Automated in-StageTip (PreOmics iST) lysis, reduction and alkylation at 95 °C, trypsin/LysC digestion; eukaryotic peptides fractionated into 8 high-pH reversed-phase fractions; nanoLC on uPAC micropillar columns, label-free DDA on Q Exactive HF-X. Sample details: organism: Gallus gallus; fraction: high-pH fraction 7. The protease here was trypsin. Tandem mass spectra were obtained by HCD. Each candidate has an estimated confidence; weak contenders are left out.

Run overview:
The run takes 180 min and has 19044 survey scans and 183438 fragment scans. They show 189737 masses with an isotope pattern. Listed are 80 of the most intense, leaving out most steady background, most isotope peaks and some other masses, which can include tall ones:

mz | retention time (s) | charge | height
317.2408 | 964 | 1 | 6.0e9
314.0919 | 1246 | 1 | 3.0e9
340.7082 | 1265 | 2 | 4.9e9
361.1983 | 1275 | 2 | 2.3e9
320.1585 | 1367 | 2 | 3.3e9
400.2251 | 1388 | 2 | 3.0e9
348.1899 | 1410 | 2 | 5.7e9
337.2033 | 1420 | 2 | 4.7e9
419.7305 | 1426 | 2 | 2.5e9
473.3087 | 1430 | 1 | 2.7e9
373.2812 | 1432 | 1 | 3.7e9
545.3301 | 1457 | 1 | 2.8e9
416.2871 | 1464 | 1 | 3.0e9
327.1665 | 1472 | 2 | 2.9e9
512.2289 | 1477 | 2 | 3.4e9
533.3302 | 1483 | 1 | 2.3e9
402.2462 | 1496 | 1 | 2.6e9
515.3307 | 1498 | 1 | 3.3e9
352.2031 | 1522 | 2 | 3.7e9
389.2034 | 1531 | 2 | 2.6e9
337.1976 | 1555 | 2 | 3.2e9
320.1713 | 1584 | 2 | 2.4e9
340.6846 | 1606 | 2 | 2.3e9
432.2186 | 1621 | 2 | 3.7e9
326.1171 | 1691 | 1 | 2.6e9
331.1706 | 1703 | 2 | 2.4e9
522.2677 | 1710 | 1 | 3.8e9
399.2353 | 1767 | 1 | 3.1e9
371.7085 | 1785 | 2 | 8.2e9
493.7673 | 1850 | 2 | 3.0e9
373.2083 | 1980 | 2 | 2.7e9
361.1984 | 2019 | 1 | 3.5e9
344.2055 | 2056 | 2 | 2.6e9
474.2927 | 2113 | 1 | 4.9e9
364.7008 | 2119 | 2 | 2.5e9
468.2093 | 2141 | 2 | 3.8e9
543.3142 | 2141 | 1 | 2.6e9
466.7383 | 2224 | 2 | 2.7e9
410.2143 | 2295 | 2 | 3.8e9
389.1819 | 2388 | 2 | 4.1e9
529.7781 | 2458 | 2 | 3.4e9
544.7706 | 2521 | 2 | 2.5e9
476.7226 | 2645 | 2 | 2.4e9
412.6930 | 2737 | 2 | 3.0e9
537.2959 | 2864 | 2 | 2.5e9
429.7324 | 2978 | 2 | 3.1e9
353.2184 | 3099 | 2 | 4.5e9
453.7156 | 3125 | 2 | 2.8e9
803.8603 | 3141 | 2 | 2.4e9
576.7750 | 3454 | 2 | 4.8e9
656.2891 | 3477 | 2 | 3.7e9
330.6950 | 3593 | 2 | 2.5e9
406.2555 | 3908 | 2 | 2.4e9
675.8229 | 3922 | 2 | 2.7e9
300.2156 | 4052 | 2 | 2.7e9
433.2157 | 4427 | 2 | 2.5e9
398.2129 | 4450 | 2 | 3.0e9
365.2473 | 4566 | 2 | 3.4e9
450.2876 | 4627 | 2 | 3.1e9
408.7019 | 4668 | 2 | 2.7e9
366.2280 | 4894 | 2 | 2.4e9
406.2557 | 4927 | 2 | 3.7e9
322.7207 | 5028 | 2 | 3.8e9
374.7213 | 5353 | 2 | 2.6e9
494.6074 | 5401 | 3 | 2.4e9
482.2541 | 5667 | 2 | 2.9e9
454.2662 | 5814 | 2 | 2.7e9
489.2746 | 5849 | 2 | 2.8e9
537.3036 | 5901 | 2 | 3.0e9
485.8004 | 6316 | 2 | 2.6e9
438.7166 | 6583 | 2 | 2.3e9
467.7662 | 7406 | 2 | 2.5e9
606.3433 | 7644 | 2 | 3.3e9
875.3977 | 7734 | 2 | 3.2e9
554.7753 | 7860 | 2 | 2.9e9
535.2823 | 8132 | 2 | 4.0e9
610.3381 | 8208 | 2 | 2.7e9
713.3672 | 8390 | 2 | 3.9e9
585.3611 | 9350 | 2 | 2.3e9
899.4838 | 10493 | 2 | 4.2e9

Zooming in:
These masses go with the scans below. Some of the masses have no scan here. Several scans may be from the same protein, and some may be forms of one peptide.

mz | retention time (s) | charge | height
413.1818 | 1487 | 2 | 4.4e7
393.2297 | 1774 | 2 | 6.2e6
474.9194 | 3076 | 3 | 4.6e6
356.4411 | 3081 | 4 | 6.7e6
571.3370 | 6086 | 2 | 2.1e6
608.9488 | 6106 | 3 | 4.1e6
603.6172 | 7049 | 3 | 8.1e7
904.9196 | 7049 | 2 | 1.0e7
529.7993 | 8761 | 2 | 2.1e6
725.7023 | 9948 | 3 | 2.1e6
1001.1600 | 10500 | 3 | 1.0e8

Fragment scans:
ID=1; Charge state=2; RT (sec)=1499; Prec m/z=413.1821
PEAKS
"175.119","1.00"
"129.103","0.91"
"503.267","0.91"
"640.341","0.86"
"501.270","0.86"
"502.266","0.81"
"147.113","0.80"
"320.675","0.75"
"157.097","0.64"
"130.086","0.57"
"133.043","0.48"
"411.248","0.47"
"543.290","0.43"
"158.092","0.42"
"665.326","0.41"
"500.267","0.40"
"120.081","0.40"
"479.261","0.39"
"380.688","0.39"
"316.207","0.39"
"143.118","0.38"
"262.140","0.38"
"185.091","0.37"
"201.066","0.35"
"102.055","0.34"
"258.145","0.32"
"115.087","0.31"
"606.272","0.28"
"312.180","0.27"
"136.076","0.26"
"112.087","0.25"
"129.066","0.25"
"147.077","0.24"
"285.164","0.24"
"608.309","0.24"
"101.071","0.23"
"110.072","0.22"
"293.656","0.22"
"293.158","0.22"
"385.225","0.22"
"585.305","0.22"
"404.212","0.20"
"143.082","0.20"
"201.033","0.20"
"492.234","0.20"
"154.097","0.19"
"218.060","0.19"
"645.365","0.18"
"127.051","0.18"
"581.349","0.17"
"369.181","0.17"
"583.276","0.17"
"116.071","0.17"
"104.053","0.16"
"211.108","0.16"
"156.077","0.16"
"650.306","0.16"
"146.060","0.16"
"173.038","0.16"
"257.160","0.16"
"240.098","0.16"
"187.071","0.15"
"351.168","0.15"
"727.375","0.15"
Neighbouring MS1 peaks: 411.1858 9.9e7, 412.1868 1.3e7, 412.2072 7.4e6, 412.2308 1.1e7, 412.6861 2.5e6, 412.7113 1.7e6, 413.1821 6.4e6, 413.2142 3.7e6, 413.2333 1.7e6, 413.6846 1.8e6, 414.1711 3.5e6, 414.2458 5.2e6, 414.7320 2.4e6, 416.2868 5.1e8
Peak annotations: 147.113 = y1 +K | 479.261 = y4 +GFQ | 608.309 = y5 +E | 665.326 = y6 +G | 218.060 = b2 +C(cam)G | 129.103 = y1-H2O | 130.086 = y1-NH3 | 257.160 = y2-H2O | 258.145 = y2-NH3 | 133.043 = a1 | 101.071 = imm. Q | 102.055 = imm. E | 120.081 = imm. F
Suggested sequence: C(cam)GEGFQK
Assignment confidence: 80%

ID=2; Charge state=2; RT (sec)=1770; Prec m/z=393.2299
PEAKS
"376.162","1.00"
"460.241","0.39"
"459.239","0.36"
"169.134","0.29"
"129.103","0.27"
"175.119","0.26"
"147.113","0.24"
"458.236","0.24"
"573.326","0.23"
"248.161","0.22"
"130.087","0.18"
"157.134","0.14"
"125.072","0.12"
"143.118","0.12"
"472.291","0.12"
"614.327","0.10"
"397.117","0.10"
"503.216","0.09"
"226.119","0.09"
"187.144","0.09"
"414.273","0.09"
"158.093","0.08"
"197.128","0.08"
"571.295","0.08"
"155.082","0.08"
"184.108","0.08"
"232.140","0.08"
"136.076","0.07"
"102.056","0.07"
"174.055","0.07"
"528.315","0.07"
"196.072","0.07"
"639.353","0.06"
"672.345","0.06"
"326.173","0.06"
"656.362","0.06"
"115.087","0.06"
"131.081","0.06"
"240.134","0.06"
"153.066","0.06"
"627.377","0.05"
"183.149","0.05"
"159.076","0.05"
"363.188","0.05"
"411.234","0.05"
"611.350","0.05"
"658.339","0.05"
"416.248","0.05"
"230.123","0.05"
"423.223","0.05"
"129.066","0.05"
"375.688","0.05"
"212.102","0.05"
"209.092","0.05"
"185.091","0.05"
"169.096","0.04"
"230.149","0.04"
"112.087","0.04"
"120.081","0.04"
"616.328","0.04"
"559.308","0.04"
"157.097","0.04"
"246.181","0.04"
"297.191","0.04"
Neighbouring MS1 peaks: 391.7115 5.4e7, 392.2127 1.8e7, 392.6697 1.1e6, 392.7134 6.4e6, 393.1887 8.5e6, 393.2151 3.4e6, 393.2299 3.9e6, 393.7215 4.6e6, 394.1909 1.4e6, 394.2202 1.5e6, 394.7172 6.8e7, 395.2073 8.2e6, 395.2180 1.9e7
Peak annotations: 147.113 = y1 +K | 246.181 = y2 +V | 414.273 = y4 +PA | 528.315 = y5 +N | 627.377 = y6 +V | 159.076 = b2 +GT | 639.353 = b7 | 129.103 = y1-H2O | 130.087 = y1-NH3 | 240.134 = b3-H2O | 131.081 = a2 | 230.149 = a3 | 611.350 = a7
Suggested sequence: GTVNPAVK
Assignment confidence: 80%

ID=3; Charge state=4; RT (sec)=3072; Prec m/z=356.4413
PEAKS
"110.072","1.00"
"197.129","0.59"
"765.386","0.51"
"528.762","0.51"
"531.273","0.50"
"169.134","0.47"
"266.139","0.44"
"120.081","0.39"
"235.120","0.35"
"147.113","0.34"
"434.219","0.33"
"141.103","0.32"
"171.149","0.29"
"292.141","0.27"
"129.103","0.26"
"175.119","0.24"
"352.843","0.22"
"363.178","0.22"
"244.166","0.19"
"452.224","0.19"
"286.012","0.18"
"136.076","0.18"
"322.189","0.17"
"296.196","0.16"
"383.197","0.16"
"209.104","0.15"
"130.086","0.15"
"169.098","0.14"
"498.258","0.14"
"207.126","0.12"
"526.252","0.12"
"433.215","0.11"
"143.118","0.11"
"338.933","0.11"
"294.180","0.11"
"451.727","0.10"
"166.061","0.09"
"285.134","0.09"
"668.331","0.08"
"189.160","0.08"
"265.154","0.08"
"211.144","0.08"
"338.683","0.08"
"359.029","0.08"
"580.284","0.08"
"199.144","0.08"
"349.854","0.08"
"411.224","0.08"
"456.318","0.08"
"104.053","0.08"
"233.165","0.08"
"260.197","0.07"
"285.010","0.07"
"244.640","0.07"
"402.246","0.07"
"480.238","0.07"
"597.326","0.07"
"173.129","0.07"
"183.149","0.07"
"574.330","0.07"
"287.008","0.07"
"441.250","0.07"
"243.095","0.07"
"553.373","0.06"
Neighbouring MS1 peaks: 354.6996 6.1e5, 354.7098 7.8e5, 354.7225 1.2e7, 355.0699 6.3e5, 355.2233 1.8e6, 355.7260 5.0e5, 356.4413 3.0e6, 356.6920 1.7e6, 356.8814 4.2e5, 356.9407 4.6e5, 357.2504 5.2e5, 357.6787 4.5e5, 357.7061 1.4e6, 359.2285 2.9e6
Peak annotations: 175.119 = y1 +R | 363.178 = y3 +GM | 434.219 = y4 +A | 531.273 = y5 +P | 266.139 = y5++ | 668.331 = y6 +H | 765.386 = y7 +P | 383.197 = y7++ | 451.727 = y8++ +H | 480.238 = y9++ +G | 528.762 = y10++ +P | 352.843 = y10+++ | 338.683 = y13++++ +PVV | 169.098 = b2 +AP | 141.103 = a2 | 169.134 = int PV-CO | 171.149 = int VV-CO | 197.129 = int PV | 199.144 = int VV | 207.126 = int HP-CO | 235.120 = int HP | 292.141 = int PGH | 296.196 = int PVV | 526.252 = int PGHPH | 104.053 = imm. M | 110.072 = imm. H | 338.933 = y13++++ isotope
Suggested sequence: APVVPGHPHPAGMR
Assignment confidence: 99%

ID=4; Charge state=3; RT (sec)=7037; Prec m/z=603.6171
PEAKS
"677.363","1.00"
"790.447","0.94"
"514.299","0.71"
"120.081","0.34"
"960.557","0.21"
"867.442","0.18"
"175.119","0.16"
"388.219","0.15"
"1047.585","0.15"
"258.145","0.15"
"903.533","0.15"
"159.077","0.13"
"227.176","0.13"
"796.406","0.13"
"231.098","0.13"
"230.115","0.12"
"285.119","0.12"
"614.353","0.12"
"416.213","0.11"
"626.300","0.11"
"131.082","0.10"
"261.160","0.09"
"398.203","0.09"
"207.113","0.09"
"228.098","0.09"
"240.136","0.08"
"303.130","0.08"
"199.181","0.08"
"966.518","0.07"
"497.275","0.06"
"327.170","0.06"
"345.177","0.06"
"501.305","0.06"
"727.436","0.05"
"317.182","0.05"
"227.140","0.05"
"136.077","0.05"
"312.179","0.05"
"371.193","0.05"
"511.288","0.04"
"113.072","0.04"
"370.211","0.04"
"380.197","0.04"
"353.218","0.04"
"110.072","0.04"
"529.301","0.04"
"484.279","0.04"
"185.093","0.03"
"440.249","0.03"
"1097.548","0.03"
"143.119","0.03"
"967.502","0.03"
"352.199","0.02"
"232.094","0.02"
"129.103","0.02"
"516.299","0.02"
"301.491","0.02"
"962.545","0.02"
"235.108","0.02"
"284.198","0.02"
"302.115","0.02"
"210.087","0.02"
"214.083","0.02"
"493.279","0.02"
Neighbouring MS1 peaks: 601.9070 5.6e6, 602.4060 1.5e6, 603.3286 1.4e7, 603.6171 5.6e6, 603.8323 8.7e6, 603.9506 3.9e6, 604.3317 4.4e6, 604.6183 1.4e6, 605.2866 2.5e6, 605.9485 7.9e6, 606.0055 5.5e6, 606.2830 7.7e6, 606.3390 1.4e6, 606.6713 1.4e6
Peak annotations: 175.119 = y1 +R | 312.179 = y2 +H | 626.300 = y5 +GQE | 796.406 = y7 +GI | 867.442 = y8 +A | 966.518 = y9 +V | 1097.548 = y10 +M | 235.108 = b2 +FS | 207.113 = a2 | 110.072 = imm. H | 120.081 = imm. F
Suggested sequence: FSSAGDFMVAGIGQEHR
Assignment confidence: 99%
Probable second peptide in the scan: ASSGLLYPLER (2+, m/z 603.33): 159.077 = b2 | 303.130 = b4 | 416.213 = b5 | 514.299 = y4 | 529.301 = b6 | 677.363 = y5 | 790.447 = y6 | 903.533 = y7 | 960.557 = y8 | 1047.585 = y9

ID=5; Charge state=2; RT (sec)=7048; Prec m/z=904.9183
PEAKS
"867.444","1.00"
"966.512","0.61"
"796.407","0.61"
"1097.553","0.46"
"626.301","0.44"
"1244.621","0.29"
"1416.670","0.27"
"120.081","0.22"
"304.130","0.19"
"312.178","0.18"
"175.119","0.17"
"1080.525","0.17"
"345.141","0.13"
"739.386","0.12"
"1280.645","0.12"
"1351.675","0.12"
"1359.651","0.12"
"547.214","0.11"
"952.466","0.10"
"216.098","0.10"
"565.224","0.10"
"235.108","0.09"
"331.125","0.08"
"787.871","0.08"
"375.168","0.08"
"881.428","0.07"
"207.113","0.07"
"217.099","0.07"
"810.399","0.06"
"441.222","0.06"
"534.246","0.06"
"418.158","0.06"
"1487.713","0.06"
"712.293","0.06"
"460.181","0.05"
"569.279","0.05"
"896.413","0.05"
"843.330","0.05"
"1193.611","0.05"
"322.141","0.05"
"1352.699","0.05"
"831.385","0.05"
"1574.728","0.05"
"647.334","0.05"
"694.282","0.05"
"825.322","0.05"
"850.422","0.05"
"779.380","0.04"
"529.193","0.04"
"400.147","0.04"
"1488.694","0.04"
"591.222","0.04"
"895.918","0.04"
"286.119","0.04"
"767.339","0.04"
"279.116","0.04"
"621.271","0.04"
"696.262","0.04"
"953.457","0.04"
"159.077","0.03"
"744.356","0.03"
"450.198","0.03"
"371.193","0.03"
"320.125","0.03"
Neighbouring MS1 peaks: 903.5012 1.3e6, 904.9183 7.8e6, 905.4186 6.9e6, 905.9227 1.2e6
The same neutral mass as scan 4, in a different charge state and at about the same time. Recurring here: scan 4's b2, y1, y2, y5, y7, y8, y9 and y10.
Peak annotations: 175.119 = y1 +R | 312.178 = y2 +H | 441.222 = y3 +E | 569.279 = y4 +Q | 626.301 = y5 +G | 739.386 = y6 +I | 796.407 = y7 +G | 867.444 = y8 +A | 966.512 = y9 +V | 1097.553 = y10 +M | 1244.621 = y11 +F | 1359.651 = y12 +D | 1416.670 = y13 +G | 1487.713 = y14 +A | 744.356 = y14++ | 1574.728 = y15 +S | 787.871 = y15++ | 831.385 = y16++ +S | 235.108 = b2 +FS | 322.141 = b3 +S | 450.198 = b5 +AG | 565.224 = b6 +D | 712.293 = b7 +F | 843.330 = b8 +M | 779.380 = y7-NH3 | 850.422 = y8-NH3 | 1080.525 = y10-NH3 | 217.099 = b2-H2O | 304.130 = b3-H2O | 375.168 = b4-H2O | 547.214 = b6-H2O | 694.282 = b7-H2O | 825.322 = b8-H2O | 207.113 = a2 | 895.918 = precursor-H2O++ | 896.413 = precursor-NH3++ | 159.077 = int SA | 279.116 = int FM | 320.125 = int GDF | 331.125 = int SAGD | 120.081 = imm. F
Suggested sequence: FSSAGDFMVAGIGQEHR
Assignment confidence: 90%
Probable second peptide in the scan: SQEIASLQAAYIC(cam)AQR (2+, m/z 904.96): 216.098 = b2 | 345.141 = b3 | 534.246 = y4 | 881.428 = y7 | 952.466 = y8 | 1193.611 = y10 | 1280.645 = y11 | 1351.675 = y12

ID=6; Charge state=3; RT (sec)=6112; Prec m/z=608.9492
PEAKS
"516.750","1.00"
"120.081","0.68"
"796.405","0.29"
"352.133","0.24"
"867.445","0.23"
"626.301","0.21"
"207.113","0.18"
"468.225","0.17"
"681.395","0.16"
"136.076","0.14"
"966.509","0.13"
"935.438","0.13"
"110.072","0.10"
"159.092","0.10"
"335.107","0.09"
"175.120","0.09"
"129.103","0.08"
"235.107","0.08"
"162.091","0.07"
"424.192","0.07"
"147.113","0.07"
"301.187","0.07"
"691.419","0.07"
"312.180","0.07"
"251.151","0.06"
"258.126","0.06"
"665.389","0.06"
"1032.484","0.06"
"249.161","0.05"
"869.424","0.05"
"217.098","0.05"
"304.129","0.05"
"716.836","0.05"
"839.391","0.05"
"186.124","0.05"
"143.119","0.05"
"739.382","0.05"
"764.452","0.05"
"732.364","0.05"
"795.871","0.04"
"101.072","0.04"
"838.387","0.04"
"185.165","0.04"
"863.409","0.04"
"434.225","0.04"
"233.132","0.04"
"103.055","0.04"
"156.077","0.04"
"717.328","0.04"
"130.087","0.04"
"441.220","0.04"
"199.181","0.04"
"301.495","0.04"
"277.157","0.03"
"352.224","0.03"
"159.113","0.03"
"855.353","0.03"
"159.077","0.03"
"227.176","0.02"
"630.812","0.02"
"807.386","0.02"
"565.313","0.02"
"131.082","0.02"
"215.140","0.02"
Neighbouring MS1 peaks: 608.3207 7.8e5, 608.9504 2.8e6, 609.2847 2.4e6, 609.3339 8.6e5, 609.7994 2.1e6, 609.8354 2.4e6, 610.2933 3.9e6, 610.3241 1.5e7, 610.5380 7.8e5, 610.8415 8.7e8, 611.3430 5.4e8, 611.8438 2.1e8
Compared with scan 4, the neutral mass is about 16.00 Da heavier. Shared peaks include that scan's b2, y1, y2, y5, y7, y8 and y9.
Peak annotations: 175.120 = y1 +R | 312.180 = y2 +H | 441.220 = y3 +E | 626.301 = y5 +GQ | 739.382 = y6 +I | 796.405 = y7 +G | 867.445 = y8 +A | 434.225 = y8++ | 966.509 = y9 +V | 630.812 = y11++ +FM(ox) | 716.836 = y13++ +GD | 795.871 = y15++ +SA | 839.391 = y16++ +S | 235.107 = b2 +FS | 424.192 = y3-NH3 | 807.386 = y16-CH4SO++ | 217.098 = b2-H2O | 304.129 = b3-H2O | 207.113 = a2 | 131.082 = int SA-CO | 159.077 = int SA | 101.072 = imm. Q | 110.072 = imm. H | 120.081 = imm. F
Suggested sequence: FSSAGDFM(ox)VAGIGQEHR
Assignment confidence: 99%

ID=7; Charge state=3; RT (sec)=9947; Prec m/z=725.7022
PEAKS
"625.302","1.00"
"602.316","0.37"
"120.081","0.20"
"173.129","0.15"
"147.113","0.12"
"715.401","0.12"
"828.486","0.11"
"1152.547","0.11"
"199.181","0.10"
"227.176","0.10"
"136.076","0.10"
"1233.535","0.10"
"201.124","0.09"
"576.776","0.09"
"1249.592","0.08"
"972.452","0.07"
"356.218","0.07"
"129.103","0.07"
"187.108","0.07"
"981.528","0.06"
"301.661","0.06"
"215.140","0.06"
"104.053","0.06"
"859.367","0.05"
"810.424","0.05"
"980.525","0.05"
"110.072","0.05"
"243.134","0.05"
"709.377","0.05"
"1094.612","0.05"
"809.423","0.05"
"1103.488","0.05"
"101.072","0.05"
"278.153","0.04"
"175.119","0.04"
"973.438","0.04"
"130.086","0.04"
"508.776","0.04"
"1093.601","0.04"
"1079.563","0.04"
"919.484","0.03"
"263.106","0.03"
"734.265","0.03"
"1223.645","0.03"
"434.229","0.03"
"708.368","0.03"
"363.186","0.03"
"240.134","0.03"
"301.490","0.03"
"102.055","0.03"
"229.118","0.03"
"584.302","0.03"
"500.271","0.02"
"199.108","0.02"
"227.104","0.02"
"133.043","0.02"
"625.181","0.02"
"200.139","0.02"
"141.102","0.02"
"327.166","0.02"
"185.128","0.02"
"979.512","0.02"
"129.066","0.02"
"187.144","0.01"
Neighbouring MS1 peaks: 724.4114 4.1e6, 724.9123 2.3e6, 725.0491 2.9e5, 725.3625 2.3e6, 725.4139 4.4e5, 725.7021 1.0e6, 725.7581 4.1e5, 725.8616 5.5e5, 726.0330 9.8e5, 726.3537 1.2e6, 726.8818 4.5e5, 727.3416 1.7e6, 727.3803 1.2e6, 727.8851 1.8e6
Peak annotations: -
Suggested sequence: unknown

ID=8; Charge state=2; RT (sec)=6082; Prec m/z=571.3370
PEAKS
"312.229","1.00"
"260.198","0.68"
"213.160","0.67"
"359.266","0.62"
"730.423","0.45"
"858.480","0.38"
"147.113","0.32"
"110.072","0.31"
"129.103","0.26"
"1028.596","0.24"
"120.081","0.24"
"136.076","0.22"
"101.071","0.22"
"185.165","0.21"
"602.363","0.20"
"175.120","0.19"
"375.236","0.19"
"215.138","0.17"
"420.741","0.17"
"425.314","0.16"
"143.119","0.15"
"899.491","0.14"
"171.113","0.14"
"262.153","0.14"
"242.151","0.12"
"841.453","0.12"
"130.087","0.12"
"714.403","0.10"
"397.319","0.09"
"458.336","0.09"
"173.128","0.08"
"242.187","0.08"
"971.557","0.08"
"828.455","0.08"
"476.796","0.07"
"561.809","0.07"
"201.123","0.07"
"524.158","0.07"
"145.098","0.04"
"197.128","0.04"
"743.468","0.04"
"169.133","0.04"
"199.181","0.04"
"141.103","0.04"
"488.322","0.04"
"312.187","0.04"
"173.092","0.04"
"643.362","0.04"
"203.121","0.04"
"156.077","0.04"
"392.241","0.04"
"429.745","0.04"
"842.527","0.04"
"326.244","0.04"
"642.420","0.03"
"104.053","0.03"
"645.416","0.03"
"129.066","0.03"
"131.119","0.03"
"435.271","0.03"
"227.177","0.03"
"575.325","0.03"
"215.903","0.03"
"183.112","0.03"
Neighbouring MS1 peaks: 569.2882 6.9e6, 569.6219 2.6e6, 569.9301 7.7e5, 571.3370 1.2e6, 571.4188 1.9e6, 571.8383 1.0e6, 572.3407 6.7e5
Peak annotations: 175.120 = y1 +R | 262.153 = y2 +S | 375.236 = y3 +L | 488.322 = y4 +I | 602.363 = y5 +N | 730.423 = y6 +Q | 858.480 = y7 +Q | 429.745 = y7++ | 971.557 = y8 +I | 1028.596 = y9 +G | 171.113 = b2 +IG | 841.453 = y7-NH3 | 420.741 = y7-H2O++ | 143.119 = a2 | 101.071 = imm. Q
Suggested sequence: IGIQQNILSR
Assignment confidence: 99%

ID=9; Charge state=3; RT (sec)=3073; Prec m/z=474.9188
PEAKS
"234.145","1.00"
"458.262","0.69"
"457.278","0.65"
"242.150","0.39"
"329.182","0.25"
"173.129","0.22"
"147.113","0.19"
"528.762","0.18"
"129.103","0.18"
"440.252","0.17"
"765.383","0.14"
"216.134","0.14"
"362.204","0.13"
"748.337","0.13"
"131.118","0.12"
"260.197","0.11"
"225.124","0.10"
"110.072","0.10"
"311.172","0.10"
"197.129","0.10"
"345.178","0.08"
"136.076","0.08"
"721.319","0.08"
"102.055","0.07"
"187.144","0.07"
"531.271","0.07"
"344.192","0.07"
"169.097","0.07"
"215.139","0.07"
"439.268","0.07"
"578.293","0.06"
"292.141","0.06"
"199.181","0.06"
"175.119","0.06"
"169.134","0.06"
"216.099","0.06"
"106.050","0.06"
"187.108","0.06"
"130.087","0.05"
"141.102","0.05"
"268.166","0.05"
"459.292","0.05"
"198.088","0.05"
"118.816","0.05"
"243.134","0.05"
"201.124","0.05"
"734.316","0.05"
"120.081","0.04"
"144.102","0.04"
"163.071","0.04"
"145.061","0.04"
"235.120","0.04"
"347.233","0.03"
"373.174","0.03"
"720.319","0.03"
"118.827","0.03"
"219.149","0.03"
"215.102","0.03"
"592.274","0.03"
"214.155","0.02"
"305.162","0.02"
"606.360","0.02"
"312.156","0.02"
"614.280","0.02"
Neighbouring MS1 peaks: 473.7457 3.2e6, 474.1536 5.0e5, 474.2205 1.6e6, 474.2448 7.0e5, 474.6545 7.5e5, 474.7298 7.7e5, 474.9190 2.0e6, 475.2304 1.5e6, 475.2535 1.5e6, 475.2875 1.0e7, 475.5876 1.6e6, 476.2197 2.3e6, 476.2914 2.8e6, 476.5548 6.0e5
Same neutral mass as scan 3, in a different charge state and at about the same time. Recurring here: that scan's b2, y1, y5, y7 and y10++.
Peak annotations: 175.119 = y1 +R | 531.271 = y5 | 765.383 = y7 +PH | 528.762 = y10++ +PGH | 578.293 = y11++ +V | 169.097 = b2 +AP | 268.166 = b3 +V | 141.102 = a2 | 110.072 = imm. H
Suggested sequence: APVVPGHPHPAGMR
Assignment confidence: 90%

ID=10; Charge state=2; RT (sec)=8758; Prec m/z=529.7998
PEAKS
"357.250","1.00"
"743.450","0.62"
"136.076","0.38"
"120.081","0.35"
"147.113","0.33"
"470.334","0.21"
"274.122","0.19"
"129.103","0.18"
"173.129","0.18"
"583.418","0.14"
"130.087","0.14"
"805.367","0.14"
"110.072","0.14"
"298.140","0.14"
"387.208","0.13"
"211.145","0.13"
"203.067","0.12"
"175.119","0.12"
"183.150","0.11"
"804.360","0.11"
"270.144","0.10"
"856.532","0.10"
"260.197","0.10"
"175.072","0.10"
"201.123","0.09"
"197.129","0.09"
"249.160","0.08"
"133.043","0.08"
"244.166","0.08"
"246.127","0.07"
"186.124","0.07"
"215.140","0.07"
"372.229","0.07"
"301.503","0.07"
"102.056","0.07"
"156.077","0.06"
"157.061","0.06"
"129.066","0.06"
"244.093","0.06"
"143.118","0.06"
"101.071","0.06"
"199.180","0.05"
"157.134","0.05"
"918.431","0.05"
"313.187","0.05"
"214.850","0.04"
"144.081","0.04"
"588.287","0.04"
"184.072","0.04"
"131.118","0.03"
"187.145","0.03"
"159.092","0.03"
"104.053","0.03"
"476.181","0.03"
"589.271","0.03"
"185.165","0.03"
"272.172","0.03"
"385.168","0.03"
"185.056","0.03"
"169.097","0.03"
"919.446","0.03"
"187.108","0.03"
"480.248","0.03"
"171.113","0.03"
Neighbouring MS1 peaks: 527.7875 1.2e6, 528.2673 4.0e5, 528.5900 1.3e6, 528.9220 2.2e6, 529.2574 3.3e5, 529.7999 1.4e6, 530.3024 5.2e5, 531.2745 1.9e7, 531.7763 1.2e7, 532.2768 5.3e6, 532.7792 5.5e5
Peak annotations: 147.113 = y1 +K | 260.197 = y2 +L | 357.250 = y3 +P | 470.334 = y4 +I | 583.418 = y5 +I | 743.450 = y6 +C(cam) | 372.229 = y6++ | 856.532 = y7 +I | 203.067 = b2 +N(deam)S | 476.181 = b4 +IC(cam) | 589.271 = b5 +I | 129.103 = y1-H2O | 130.087 = y1-NH3 | 185.056 = b2-H2O | 298.140 = b3-H2O | 175.072 = a2 | 173.129 = int SI-CO | 183.150 = int IP-CO | 201.123 = int SI | 211.145 = int IP | 246.127 = int IC(cam)-CO | 274.122 = int IC(cam) | 387.208 = int IC(cam)I | 133.043 = imm. C(cam)
Suggested sequence: N(deam)SIC(cam)IIPLK
Assignment confidence: 99%

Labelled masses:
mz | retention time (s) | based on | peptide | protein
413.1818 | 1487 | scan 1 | C(cam)GEGFQK (uncertain) | RRP9, if the peptide is right
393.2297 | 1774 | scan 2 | GTVNPAVK (uncertain) | POLDIP3, if the peptide is right
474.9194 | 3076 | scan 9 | APVVPGHPHPAGMR | POLDIP3
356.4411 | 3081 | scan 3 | APVVPGHPHPAGMR | POLDIP3
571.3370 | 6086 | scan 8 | IGIQQNILSR | POLDIP3
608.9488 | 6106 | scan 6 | FSSAGDFM(ox)VAGIGQEHR | RRP9
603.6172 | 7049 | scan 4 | FSSAGDFMVAGIGQEHR | RRP9
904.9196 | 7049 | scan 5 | FSSAGDFMVAGIGQEHR | RRP9
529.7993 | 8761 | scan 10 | N(deam)SIC(cam)IIPLK | RRP9
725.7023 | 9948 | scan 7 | unknown | -
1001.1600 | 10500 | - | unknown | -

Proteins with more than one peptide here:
- Scans 3, 8 and 9: 2 peptides of DNA polymerase delta interacting protein 3 (POLDIP3, Q5F4B6). These scans cover residues 34-43 and 152-165 of its 418 residues. Scan 2 may belong here too.
- Scans 4, 5, 6 and 10: 2 peptides of U3 small nucleolar RNA-interacting protein 2 (RRP9, A0A8V1AIT4). These scans cover residues 429-445 and 457-465 of its 479 residues. Scan 1 may belong here too.